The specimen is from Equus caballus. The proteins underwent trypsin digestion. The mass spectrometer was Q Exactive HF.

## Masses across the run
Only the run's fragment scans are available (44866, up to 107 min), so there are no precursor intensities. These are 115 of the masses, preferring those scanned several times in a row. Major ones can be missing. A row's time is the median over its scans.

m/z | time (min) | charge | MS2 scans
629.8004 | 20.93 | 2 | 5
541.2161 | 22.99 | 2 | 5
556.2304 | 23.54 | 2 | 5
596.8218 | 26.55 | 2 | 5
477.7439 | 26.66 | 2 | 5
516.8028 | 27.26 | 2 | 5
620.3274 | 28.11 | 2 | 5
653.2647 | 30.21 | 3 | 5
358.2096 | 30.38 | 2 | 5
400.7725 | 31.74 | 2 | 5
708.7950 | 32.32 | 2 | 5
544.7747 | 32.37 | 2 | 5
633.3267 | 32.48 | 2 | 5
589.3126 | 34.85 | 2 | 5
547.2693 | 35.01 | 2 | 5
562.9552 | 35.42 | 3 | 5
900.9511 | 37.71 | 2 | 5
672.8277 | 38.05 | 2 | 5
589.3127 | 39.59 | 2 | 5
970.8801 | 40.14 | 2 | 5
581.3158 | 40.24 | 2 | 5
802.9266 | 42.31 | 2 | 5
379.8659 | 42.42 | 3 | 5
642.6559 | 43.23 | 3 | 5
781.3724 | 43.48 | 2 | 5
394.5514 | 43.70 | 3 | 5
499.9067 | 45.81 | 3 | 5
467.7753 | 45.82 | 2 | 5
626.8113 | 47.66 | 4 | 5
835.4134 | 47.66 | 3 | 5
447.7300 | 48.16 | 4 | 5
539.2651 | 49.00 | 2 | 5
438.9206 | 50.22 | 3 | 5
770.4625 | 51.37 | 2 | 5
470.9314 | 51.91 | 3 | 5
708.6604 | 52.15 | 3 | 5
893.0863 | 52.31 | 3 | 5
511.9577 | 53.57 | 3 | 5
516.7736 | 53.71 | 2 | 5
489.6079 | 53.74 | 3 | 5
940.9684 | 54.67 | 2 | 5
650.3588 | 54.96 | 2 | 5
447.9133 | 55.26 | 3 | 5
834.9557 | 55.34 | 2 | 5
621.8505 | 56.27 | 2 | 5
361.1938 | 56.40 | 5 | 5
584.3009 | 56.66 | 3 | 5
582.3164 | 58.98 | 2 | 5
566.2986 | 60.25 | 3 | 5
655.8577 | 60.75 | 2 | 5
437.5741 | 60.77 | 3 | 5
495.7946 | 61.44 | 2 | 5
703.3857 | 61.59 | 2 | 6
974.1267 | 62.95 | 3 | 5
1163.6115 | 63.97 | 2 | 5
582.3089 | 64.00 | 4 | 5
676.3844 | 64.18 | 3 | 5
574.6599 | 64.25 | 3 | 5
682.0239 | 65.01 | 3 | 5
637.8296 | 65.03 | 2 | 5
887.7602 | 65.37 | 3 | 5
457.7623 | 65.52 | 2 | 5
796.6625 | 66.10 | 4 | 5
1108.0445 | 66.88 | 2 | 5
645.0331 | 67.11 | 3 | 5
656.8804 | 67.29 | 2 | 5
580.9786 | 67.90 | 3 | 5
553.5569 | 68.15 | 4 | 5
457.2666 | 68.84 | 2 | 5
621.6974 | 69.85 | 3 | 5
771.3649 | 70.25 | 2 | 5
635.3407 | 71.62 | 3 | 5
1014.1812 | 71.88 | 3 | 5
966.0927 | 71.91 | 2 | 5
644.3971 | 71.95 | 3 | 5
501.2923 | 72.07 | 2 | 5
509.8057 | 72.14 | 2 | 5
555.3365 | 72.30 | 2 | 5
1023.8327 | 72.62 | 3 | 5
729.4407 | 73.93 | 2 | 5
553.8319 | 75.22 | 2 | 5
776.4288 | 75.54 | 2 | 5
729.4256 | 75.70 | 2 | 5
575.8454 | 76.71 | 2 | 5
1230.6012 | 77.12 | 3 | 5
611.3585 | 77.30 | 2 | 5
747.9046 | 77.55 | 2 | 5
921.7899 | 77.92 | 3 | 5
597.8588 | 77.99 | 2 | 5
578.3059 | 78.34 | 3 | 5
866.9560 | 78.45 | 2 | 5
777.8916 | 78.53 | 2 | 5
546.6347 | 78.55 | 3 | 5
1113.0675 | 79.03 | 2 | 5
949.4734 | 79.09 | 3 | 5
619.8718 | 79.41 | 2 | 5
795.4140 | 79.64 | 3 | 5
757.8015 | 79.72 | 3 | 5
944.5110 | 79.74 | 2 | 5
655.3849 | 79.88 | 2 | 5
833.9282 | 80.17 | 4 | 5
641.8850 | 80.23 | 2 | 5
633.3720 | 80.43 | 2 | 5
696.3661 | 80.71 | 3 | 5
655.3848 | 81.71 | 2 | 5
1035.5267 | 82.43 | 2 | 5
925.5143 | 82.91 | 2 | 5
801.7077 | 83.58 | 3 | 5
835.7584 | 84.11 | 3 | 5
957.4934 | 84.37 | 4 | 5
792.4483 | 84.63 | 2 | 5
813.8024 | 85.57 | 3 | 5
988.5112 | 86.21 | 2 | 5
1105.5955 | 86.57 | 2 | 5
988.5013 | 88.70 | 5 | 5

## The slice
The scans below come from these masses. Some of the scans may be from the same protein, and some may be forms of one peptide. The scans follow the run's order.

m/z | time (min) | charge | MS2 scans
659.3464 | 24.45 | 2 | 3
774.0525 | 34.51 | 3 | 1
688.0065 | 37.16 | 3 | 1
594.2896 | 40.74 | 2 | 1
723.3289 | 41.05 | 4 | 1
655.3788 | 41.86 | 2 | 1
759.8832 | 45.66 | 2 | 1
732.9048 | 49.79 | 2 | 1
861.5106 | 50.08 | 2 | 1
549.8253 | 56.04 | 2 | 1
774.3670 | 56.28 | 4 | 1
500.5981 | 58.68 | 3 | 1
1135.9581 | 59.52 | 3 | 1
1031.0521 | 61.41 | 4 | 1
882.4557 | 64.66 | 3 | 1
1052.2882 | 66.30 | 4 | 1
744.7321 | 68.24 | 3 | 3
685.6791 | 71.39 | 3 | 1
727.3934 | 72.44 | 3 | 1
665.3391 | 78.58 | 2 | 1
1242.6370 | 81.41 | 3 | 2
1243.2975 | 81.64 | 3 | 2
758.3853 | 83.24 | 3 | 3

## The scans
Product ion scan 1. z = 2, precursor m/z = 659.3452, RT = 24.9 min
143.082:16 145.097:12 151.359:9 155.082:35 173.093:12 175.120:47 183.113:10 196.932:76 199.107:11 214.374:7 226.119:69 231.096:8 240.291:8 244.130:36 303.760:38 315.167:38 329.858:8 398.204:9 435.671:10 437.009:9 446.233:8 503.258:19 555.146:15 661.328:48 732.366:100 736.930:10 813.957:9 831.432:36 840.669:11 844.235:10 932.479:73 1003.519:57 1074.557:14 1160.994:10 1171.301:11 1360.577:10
Call: ATAAATVASAGPSSR
How sure: almost certain
From: Microtubule-associated protein (MAP4, A0A3Q2LJQ0)
Matched peaks:
y(1)	175.120
y(4)	446.233
y(5)	503.258
y(7)	661.328
y(8)	732.366
y(9)	831.432
y(10)	932.479
y(11)	1003.519
y(12)	1074.557
b(2)	173.093
b(3)	244.130
b(4)	315.167
b(2)-H2O	155.082
b(3)-H2O	226.119
a(2)	145.097
internal AA	143.082

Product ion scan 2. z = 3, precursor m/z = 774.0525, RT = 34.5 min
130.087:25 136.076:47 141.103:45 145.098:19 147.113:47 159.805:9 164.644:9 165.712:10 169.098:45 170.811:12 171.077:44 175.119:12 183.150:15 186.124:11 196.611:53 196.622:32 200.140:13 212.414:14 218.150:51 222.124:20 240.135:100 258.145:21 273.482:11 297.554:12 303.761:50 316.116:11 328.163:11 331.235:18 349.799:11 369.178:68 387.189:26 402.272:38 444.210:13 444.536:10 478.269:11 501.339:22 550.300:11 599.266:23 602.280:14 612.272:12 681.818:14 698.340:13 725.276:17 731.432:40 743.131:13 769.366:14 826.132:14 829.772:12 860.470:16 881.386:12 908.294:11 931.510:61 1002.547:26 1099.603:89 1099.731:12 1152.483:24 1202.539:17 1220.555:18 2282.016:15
Call: EKEMTSAKDEAPAAETEVALAK selected as M+1
How sure: almost certain
From: Microtubule-associated protein (MAP4, A0A3Q2LJQ0)
Matched peaks:
y(1)	147.113
y(2)	218.150
y(3)	331.235
y(4)	402.272
y(5)	501.339
y(7)	731.432
y(8)	860.470
y(9)	931.510
y(10)	1002.547
y(11)	1099.603
y(11)(2+)	550.300
b(2)	258.145
b(3)	387.189
b(11)	1220.555
y(1)-NH3	130.087
y(2)-H2O	200.140
b(2)-H2O	240.135
b(3)-H2O	369.178
b(11)-H2O	1202.539
internal AP-CO	141.103
internal AP	169.098
internal DEA	316.116
internal AKDE	444.210
internal PAAETE	599.266

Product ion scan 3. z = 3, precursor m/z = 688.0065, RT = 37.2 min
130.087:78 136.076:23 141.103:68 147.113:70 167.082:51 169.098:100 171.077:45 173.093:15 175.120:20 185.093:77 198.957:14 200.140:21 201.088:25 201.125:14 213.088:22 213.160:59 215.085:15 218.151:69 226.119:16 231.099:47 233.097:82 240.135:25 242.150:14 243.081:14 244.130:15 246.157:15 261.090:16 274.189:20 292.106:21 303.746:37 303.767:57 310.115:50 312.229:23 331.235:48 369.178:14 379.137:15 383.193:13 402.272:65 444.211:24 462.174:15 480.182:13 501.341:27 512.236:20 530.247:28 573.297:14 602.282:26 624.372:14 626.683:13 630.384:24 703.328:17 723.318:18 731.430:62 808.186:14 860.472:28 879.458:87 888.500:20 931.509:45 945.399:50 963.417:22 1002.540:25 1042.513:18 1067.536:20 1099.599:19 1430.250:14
Call: EMTSAKDEAPAAETEVALAK
How sure: almost certain
From: Microtubule-associated protein (MAP4, A0A3Q2LJQ0)
Matched peaks:
y(1)	147.113
y(2)	218.151
y(3)	331.235
y(4)	402.272
y(5)	501.341
y(6)	630.384
y(7)	731.430
y(8)	860.472
y(9)	931.509
y(10)	1002.540
y(11)	1099.599
b(2)	261.090
b(9)	963.417
y(1)-NH3	130.087
y(2)-H2O	200.140
y(2)-NH3	201.125
b(2)-H2O	243.081
b(9)-H2O	945.399
a(2)	233.097
internal APA	240.135
internal EAPA	369.178
internal AKDE	444.211

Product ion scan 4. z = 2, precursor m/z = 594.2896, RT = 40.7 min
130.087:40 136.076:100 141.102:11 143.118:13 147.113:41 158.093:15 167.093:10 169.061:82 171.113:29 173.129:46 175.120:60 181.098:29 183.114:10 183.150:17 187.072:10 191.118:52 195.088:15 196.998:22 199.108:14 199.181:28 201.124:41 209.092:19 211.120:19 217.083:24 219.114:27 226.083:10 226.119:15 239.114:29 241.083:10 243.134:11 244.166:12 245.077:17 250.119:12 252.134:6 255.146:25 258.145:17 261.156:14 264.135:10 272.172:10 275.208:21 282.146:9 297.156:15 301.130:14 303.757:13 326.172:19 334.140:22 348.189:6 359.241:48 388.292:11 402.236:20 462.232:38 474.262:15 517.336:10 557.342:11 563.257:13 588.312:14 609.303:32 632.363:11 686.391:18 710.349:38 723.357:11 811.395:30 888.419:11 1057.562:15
Call: (-17.03)-QPAPTTFGGSNK
How sure: almost certain
From: Microtubule-associated protein (MAP4, A0A3Q2LJQ0)
Matched peaks:
y(1)	147.113
y(2)	261.156
y(3)	348.189
y(5)	462.232
y(6)	609.303
y(7)	710.349
y(8)	811.395
b(2)	209.092
y(1)-NH3	130.087
a(2)	181.098
a(3)	252.134

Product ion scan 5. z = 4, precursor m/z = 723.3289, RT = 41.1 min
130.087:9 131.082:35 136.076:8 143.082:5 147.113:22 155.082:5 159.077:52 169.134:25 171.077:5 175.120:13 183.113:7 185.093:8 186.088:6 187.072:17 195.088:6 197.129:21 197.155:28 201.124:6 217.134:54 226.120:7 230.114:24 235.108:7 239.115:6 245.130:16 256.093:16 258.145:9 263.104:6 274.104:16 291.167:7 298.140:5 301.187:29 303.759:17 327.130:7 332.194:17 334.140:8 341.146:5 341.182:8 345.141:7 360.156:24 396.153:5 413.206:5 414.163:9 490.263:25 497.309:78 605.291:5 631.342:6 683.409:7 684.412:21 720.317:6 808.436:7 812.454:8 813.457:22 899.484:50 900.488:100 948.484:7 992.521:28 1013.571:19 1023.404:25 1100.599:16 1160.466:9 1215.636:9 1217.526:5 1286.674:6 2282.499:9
Call: not identified

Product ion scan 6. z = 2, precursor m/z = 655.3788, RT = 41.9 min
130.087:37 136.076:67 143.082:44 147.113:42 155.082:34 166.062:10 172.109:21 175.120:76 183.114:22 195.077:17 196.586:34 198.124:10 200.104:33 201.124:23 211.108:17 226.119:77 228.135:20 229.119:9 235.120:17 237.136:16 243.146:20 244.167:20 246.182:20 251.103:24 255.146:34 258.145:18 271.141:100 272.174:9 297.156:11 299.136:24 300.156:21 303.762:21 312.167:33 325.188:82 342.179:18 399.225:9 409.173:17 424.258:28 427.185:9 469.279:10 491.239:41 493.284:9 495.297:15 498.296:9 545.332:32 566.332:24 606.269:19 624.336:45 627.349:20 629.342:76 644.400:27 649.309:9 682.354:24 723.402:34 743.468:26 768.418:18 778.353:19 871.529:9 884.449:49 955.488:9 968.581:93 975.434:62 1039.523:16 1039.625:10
Call: AAQAPQVVAEVVK
How sure: almost certain
From: H/ACA ribonucleoprotein complex subunit DKC1 (DKC1, F7C3C0)
Matched peaks:
y(1)	147.113
y(2)	246.182
y(5)	545.332
y(6)	644.400
y(7)	743.468
y(8)	871.529
y(9)	968.581
y(10)	1039.625
b(2)	143.082
b(3)	271.141
b(4)	342.179
y(1)-NH3	130.087
a(3)	243.146
internal QAP	297.156
internal VAE	300.156
internal PQV	325.188
internal VVAE	399.225
internal PQVV	424.258
internal PQVVA	495.297
internal PQVVAE	624.336
Looks chimeric with: LQRELEDATETADAMNR (3+, m/z 654.98): y(1) 175.120, y(4) 491.239, y(5) 606.269, y(7) 778.353, b(7) 884.449, b(8) 955.488

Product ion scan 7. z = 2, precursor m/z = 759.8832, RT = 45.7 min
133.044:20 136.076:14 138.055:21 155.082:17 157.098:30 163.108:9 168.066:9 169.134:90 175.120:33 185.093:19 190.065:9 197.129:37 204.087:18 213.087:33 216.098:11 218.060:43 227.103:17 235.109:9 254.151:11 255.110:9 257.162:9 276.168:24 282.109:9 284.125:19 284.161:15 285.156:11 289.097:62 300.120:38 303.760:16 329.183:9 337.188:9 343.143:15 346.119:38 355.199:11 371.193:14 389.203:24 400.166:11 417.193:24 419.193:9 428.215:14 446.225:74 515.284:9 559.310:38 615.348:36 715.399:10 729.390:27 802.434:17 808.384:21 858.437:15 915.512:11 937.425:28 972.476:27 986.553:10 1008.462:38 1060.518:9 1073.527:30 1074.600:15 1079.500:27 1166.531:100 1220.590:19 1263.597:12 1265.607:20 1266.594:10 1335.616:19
Call: GVPVSAAEC(+57.02)TAMGLR
How sure: highly likely
From: Mitochondrial amidoxime reducing component 2 (MTARC2, F7BNX8)
Matched peaks:
y(1)	175.120
y(7)	808.384
y(8)	937.425
y(9)	1008.462
y(10)	1079.500
y(11)	1166.531
y(12)	1265.607
b(2)	157.098
b(3)	254.151
internal PVS	284.161
internal VSAA	329.183
internal PVSA	355.199
imm C(cam)	133.044
Looks chimeric with: SPDFTNENPLETR (2+, m/z 760.36): b(2) 185.093, y(2) 276.168, b(3) 300.120, y(5) 615.348, y(6) 729.390, y(7) 858.437, y(8) 972.476, y(9) 1073.527, y(10) 1220.590, y(11) 1335.616

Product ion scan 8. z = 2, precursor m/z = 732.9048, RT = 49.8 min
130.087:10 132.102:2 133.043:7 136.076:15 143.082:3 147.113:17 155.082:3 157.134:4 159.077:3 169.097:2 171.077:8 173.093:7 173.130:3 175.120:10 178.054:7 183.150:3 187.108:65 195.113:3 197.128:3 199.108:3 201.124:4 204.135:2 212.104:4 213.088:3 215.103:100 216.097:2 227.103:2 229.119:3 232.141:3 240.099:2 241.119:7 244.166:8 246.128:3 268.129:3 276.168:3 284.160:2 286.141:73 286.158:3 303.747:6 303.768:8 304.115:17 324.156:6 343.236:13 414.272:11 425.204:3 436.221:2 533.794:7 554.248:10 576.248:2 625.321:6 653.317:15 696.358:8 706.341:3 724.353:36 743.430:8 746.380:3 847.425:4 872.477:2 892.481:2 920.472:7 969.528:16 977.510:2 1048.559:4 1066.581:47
Call: DVALPPETEVAPVK
How sure: almost certain
From: Microtubule-associated protein (MAP4, A0A3Q2LJQ0)
Matched peaks:
y(1)	147.113
y(3)	343.236
y(4)	414.272
y(7)	743.430
y(8)	872.477
y(9)	969.528
y(10)	1066.581
y(10)(2+)	533.794
b(2)	215.103
b(3)	286.141
y(1)-NH3	130.087
b(3)-H2O	268.129
a(2)	187.108
internal AP	169.097
internal PP	195.113
internal PV	197.128
internal PE-CO	199.108
internal EV-CO	201.124
internal PE	227.103
internal EV	229.119
internal PPE	324.156
internal PPET	425.204
internal PPETE	554.248
internal PPETEV	653.317

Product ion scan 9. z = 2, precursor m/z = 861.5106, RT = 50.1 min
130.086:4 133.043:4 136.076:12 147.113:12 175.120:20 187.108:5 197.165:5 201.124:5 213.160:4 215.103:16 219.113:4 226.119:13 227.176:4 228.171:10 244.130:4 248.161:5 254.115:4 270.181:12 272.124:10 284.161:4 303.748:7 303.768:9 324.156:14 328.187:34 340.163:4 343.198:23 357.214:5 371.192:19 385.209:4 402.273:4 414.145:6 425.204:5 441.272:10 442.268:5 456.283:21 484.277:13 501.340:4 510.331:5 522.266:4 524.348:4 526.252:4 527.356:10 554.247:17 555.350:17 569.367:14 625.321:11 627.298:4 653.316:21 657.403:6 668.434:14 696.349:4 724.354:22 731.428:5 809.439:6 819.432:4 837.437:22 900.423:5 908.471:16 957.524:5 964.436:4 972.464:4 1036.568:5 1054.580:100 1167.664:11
Call: VKDVLLPPETEVALAK
How sure: almost certain
From: Microtubule-associated protein (MAP4, A0A3Q2LJQ0)
Matched peaks:
y(1)	147.113
y(4)	402.273
y(5)	501.340
y(7)	731.428
y(9)	957.524
y(10)	1054.580
y(11)	1167.664
b(2)	228.171
b(3)	343.198
b(4)	442.268
b(5)	555.350
b(6)	668.434
y(1)-NH3	130.086
y(2)-NH3	201.124
y(10)-H2O	1036.568
a(5)	527.356
internal PPE	324.156
internal DVL	328.187
internal PPET	425.204
internal DVLL	441.272
internal KDVL	456.283
internal PPETE	554.247
internal PETEVA	627.298
internal PPETEV	653.316

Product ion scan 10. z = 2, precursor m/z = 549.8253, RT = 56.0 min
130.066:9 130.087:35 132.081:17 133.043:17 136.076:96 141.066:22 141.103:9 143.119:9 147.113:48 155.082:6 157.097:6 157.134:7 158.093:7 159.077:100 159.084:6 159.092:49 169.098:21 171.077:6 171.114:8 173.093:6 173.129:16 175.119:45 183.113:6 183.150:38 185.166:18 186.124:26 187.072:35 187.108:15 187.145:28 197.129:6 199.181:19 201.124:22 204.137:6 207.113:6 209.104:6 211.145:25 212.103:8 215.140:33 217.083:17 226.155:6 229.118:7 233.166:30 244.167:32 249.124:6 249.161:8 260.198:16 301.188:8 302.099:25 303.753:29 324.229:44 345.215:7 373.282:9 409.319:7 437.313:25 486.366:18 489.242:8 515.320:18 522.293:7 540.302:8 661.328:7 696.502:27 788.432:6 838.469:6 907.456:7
Call: DADTPILIIK
How sure: almost certain
From: Villin-1 (AVIL, F7DP13)
Matched peaks:
y(1)	147.113
y(2)	260.198
y(3)	373.282
y(4)	486.366
y(6)	696.502
b(2)	187.072
b(3)	302.099
y(1)-NH3	130.087
a(2)	159.077
internal PIL	324.229
internal PILI	437.313

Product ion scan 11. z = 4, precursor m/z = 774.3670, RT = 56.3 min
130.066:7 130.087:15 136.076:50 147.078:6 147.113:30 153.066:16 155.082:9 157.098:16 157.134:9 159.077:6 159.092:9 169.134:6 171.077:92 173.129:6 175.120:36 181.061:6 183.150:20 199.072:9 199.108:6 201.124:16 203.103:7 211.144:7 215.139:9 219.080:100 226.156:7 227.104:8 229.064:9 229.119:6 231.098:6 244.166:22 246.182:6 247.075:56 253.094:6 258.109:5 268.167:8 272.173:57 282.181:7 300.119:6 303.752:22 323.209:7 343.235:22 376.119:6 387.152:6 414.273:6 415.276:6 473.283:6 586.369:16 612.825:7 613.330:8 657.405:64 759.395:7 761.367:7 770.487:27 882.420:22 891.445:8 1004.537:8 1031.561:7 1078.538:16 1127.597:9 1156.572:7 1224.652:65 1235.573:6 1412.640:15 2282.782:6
Call: DMESSTESDMALVKDMVPPKETEEAPVK selected as M+1
How sure: highly likely
From: Microtubule-associated protein (MAP4, A0A3Q2LJQ0)
Matched peaks:
y(1)	147.113
y(2)	246.182
y(3)	343.235
y(4)	414.273
y(10)	1127.597
y(11)	1224.652
y(11)(2+)	612.825
b(2)	247.075
b(3)	376.119
y(1)-NH3	130.087
b(2)-H2O	229.064
a(2)	219.080
internal APV	268.167
internal PPK	323.209
y(11)(2+) M+1	613.330

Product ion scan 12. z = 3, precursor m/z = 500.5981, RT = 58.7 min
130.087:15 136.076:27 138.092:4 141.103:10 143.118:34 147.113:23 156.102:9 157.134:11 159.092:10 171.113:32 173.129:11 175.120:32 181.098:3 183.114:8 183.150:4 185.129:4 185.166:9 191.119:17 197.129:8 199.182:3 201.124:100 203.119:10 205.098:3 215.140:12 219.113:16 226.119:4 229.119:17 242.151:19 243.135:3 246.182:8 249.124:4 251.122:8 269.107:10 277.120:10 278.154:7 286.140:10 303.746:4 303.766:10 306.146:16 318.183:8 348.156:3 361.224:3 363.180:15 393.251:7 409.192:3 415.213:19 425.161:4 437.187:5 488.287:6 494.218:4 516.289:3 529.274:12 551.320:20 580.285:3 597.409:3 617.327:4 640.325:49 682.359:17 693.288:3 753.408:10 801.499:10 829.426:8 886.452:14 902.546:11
Call: DLGLAFEIPQHMK selected as M+1
How sure: almost certain
From: ATP-dependent RNA helicase (DDX1, A0A5F5PUY6)
Matched peaks:
y(1)	147.113
y(2)	278.154
y(3)	415.213
y(5)	640.325
y(6)	753.408
b(2)	229.119
b(3)	286.140
b(6)	617.327
y(1)-NH3	130.087
a(2)	201.124
internal GLA	242.151
internal AFE	348.156
internal PQH	363.180
internal PQHM	494.218

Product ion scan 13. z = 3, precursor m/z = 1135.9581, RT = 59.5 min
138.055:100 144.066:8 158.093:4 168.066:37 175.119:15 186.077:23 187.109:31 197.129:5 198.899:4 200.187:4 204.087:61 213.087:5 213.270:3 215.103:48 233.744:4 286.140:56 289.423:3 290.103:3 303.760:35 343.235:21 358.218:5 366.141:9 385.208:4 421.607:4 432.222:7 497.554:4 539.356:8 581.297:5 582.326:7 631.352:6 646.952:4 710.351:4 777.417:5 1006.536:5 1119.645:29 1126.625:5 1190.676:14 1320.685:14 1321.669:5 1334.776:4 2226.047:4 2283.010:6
Call: DVAVPPGPEVTLTNNVTPAKDVAPPSEVAPVPVK selected as M+1
How sure: about even
From: Microtubule-associated protein (MAP4, A0A3Q2LJQ0), if the peptide is right
Matched peaks:
y(3)	343.235
y(5)	539.356
y(11)	1119.645
y(12)	1190.676
b(2)	215.103
b(3)	286.140
b(4)	385.208
a(2)	187.109
internal PGPEVT	581.297
internal PAKDVA	582.326

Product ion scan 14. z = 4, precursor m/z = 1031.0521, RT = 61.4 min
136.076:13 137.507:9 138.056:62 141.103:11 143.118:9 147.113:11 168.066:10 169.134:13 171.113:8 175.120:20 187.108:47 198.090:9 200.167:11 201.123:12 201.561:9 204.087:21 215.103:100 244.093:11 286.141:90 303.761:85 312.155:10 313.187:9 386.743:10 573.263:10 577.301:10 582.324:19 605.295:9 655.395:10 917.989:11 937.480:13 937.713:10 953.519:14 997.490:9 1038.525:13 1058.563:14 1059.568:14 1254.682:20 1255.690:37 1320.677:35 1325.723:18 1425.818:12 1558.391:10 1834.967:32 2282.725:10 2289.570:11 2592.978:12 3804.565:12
Call: DVAVPPGPEVTLTNNVTPAKDVAPPSEVAPVPVKDMEIAR selected as M+1
How sure: about even
From: Microtubule-associated protein (MAP4, A0A3Q2LJQ0), if the peptide is right
Matched peaks:
y(1)	175.120
y(9)	1058.563
y(11)	1254.682
y(12)	1325.723
y(17)	1834.967
y(17)(2+)	917.989
y(18)(2+)	953.519
b(2)	215.103
b(3)	286.141
a(2)	187.108
internal PPGPEV	577.301
internal PAKDVA	582.324
y(9) M+1	1059.568
y(11) M+1	1255.690

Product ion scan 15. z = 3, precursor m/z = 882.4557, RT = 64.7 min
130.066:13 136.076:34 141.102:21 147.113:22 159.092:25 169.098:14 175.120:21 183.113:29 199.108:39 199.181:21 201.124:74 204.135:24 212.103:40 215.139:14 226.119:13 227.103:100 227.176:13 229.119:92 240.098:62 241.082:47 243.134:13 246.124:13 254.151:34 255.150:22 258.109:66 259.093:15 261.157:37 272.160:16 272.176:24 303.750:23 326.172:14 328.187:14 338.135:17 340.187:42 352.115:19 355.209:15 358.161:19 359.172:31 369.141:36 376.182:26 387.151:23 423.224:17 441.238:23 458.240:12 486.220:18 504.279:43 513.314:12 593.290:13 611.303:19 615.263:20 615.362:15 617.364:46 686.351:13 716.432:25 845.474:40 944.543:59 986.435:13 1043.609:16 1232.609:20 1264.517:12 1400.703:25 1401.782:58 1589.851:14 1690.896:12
Call: VEEQEPELTSTPNFVVEVIKN(+0.98)GGK selected as M+1
How sure: highly likely
From: Complement component 1 Q subcomponent-binding protein, mitochondrial (C1QBP, F7AJM6)
Matched peaks:
y(1)	147.113
y(2)	204.135
y(3)	261.157
y(4)	376.182
y(5)	504.279
y(6)	617.364
y(7)	716.432
y(8)	845.474
y(9)	944.543
y(10)	1043.609
y(13)	1401.782
y(15)	1589.851
y(16)	1690.896
b(2)	229.119
b(3)	358.161
b(4)	486.220
b(5)	615.263
a(2)	201.124
internal VVE	328.187
internal PEL	340.187
internal PNF	359.172
internal EEQ-H2O	369.141
internal EEQ	387.151
internal PELT	441.238
internal PNFV	458.240
internal PNFVVE	686.351

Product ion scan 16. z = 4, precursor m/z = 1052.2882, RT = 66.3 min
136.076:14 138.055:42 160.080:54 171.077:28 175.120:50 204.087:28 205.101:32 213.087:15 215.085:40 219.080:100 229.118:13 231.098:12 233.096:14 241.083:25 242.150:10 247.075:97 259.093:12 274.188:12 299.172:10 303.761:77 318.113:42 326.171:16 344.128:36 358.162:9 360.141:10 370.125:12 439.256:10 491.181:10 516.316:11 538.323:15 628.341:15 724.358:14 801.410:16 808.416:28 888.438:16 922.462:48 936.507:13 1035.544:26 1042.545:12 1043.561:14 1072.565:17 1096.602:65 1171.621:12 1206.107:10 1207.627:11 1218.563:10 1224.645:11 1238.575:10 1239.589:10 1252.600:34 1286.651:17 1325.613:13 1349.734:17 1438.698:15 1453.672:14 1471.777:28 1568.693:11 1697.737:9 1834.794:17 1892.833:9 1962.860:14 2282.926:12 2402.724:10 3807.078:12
Call: DMAQPPETEVALVKDVAPPAETEMALGKDVALSPETEVAR selected as M+1
How sure: highly likely
From: Microtubule-associated protein (MAP4, A0A3Q2LJQ0)
Matched peaks:
y(1)	175.120
y(7)	801.410
y(8)	888.438
y(10)	1072.565
y(11)	1171.621
y(12)	1286.651
y(14)	1471.777
y(23)(2+)	1206.107
b(2)	247.075
b(3)	318.113
a(2)	219.080
internal ALG	242.150
internal ETE	360.141
internal ETEM	491.181

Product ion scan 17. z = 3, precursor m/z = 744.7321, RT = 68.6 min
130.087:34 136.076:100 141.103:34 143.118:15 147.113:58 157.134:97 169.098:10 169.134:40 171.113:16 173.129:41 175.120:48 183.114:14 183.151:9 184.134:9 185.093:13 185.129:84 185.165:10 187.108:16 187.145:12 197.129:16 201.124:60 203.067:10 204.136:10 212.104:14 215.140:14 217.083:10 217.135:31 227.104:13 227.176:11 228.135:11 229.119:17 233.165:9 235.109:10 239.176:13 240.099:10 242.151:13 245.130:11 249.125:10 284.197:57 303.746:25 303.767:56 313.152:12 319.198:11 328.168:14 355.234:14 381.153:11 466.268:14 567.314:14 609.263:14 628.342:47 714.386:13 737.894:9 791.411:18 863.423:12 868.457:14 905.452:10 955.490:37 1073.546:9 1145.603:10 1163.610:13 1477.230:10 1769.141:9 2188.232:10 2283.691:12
Call: ALVAIGAHDLDSLSGPFTFTAK selected as M+1
How sure: almost certain
From: Phenylalanine--tRNA ligase beta subunit (FARSB, F6URU4)
Matched peaks:
y(1)	147.113
y(3)	319.198
y(4)	466.268
y(5)	567.314
y(6)	714.386
y(8)	868.457
y(9)	955.490
b(2)	185.129
b(3)	284.197
b(4)	355.234
b(12)	1163.610
y(1)-NH3	130.087
y(2)-NH3	201.124
b(12)-H2O	1145.603
a(2)	157.134
internal AIG	242.151
internal GAHD	381.153

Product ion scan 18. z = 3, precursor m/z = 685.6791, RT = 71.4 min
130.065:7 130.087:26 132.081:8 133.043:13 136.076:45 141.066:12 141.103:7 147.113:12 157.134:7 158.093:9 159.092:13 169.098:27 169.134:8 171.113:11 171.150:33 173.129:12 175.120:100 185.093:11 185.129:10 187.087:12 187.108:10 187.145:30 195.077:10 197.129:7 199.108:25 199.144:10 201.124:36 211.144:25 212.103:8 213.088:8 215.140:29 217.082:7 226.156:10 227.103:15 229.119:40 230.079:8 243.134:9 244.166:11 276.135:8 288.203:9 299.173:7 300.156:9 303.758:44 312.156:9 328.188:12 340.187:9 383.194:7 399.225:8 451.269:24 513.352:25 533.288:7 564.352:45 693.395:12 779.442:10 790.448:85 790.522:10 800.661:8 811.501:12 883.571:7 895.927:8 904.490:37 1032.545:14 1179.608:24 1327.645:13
Call: LDVATDNFFQNPELYIR
How sure: almost certain
From: DCN1-like protein (DCUN1D1, A0A9L0TD31)
Matched peaks:
y(1)	175.120
y(2)	288.203
y(3)	451.269
y(4)	564.352
y(5)	693.395
y(6)	790.448
y(7)	904.490
y(8)	1032.545
y(9)	1179.608
b(2)	229.119
b(3)	328.188
b(4)	399.225
y(1)-NH3	158.093
a(2)	201.124
internal VA	171.113
internal PE-CO	199.108
internal NP	212.103
internal EL-CO	215.140
internal TD	217.082
internal PE	227.103
internal DN	230.079
internal EL	243.134
internal FQ	276.135
internal PEL	340.187
imm Y	136.076

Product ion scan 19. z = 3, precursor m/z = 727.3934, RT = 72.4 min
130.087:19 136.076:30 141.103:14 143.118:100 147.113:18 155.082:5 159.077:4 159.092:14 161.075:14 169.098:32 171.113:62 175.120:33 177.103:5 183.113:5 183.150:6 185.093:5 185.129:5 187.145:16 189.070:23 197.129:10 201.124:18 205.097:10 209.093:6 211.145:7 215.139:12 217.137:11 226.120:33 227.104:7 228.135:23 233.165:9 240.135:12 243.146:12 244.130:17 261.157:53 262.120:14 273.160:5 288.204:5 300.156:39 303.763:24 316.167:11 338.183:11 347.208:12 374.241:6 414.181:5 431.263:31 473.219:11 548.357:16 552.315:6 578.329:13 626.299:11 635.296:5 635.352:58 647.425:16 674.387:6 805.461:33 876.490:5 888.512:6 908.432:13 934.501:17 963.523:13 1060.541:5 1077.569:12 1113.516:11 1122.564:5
Call: AVEVPAFTSSLNSNDVFLLR selected as M+1
How sure: highly likely
From: Villin-1 (AVIL, F7DP13)
Matched peaks:
y(1)	175.120
y(2)	288.204
y(4)	548.357
y(5)	647.425
y(7)	876.490
y(8)	963.523
y(9)	1077.569
b(2)	171.113
b(3)	300.156
y(9)-NH3	1060.541
a(2)	143.118
internal PAF	316.167

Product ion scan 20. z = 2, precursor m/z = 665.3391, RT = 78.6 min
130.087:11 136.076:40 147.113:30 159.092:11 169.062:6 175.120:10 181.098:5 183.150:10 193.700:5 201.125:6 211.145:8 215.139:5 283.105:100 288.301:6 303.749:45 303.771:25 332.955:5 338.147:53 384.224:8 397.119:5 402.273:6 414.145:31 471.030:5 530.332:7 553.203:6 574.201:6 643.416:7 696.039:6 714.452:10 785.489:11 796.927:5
Call: (-17.03)-QGNMMAALQAALK
How sure: almost certain
From: a variant or close relative of Actin-related protein 2/3 complex subunit 5 (ARPC5, F7B570)
Matched peaks:
y(1)	147.113
y(4)	402.273
y(5)	530.332
y(6)	643.416
y(7)	714.452
y(8)	785.489
b(2)	169.062
b(3)	283.105
b(4)	414.145
y(1)-NH3	130.087
b(4)-NH3	397.119
internal AALQ	384.224

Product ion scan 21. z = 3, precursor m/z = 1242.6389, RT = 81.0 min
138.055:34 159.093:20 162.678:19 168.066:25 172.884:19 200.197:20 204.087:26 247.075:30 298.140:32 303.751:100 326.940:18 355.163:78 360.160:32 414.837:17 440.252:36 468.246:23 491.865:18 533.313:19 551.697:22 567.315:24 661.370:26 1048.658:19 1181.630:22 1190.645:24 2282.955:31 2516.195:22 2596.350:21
Call: MDLAPAEGIVPPTDREMAQANVVESLSEIQMALAK selected as M+1
How sure: about even
From: Microtubule-associated protein (MAP4, A0A3Q2LJQ0), if the peptide is right
Matched peaks:
y(5)	533.313
y(6)	661.370
y(11)	1190.645
b(2)	247.075
b(3)	360.160

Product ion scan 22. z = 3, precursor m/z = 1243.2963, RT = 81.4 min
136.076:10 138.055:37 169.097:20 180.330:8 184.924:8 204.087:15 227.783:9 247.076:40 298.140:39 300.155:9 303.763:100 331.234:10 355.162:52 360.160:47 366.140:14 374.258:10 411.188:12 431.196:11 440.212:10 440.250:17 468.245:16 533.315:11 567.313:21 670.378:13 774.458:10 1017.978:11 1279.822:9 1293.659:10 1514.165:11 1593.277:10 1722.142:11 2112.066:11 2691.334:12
Call: MDLAPAEGIVPPTDREMAQANVVESLSEIQMALAK selected as M+3
How sure: less likely
Runners-up: MDLAPAEGIVPPTDREMAQAN(+0.98)VVESLSEIQMALAK selected as M+2 (less likely)
Either deamidation, or the instrument picked a heavier isotope.
From: Microtubule-associated protein (MAP4, A0A3Q2LJQ0), if the peptide is right
Matched peaks for the first candidate:
y(3)	331.234
y(5)	533.315
y(7)	774.458
b(2)	247.076
b(3)	360.160
b(4)	431.196
internal PAE	298.140
internal DLA	300.155
internal PAEG	355.162
internal PPTD	411.188
internal PAEGI	468.245
internal PAEGIV	567.313

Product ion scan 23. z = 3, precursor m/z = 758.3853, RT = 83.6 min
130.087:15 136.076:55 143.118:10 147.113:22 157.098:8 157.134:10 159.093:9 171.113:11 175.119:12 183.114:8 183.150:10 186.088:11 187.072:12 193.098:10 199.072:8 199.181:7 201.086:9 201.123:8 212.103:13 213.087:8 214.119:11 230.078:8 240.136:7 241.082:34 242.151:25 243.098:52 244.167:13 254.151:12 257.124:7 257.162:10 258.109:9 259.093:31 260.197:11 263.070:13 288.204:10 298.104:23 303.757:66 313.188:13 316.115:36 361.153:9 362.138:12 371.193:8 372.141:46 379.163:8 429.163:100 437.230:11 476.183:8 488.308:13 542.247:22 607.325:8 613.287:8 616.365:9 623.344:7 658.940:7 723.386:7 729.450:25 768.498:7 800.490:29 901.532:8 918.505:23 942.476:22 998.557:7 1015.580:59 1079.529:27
Call: no confident match

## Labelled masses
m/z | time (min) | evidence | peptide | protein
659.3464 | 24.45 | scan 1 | ATAAATVASAGPSSR | MAP4
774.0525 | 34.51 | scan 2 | EKEMTSAKDEAPAAETEVALAK selected as M+1 | MAP4
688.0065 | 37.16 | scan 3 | EMTSAKDEAPAAETEVALAK | MAP4
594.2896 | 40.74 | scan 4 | (-17.03)-QPAPTTFGGSNK | MAP4
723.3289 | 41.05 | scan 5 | unlabelled | -
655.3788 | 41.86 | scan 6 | AAQAPQVVAEVVK | DKC1
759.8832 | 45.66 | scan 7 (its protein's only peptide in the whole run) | GVPVSAAEC(+57.02)TAMGLR | MTARC2 (rests on one peptide)
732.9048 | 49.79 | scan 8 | DVALPPETEVAPVK | MAP4
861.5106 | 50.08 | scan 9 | VKDVLLPPETEVALAK | MAP4
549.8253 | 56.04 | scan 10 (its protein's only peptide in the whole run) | DADTPILIIK | AVIL (rests on one peptide)
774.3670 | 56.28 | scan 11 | DMESSTESDMALVKDMVPPKETEEAPVK selected as M+1 | MAP4
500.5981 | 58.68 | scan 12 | DLGLAFEIPQHMK selected as M+1 | DDX1
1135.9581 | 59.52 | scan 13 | DVAVPPGPEVTLTNNVTPAKDVAPPSEVAPVPVK selected as M+1 (uncertain) | MAP4, if the peptide is right
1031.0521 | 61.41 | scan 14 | DVAVPPGPEVTLTNNVTPAKDVAPPSEVAPVPVKDMEIAR selected as M+1 (uncertain) | MAP4, if the peptide is right
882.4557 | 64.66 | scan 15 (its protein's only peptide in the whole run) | VEEQEPELTSTPNFVVEVIKN(+0.98)GGK selected as M+1 | C1QBP (rests on one peptide)
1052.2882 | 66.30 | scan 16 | DMAQPPETEVALVKDVAPPAETEMALGKDVALSPETEVAR selected as M+1 | MAP4
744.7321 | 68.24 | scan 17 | ALVAIGAHDLDSLSGPFTFTAK selected as M+1 | FARSB
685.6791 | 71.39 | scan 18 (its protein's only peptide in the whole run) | LDVATDNFFQNPELYIR | DCUN1D1 (rests on one peptide)
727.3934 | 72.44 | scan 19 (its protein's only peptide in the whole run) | AVEVPAFTSSLNSNDVFLLR selected as M+1 | AVIL (rests on one peptide)
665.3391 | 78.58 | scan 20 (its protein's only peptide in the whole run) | (-17.03)-QGNMMAALQAALK | a variant or close relative of ARPC5 (rests on one peptide)
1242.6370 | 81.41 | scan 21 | MDLAPAEGIVPPTDREMAQANVVESLSEIQMALAK selected as M+1 (uncertain) | MAP4, if the peptide is right
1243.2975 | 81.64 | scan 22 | MDLAPAEGIVPPTDREMAQANVVESLSEIQMALAK selected as M+3 (only a guess) | MAP4, if the peptide is right
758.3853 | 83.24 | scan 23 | unlabelled | -

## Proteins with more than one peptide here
- Scans 1, 2, 3, 4, 8, 9, 11 and 16: 8 peptides of Microtubule-associated protein (MAP4, A0A3Q2LJQ0). These scans cover residues 253-274, 289-316, 435-504, 1795-1806 and 1879-1893 of its 2221 residues. Scans 13, 14, 21 and 22 may belong here too.
- Scans 10 and 19: 2 peptides of Villin-1 (AVIL, F7DP13). These scans cover residues 504-523 and 664-673 of its 793 residues.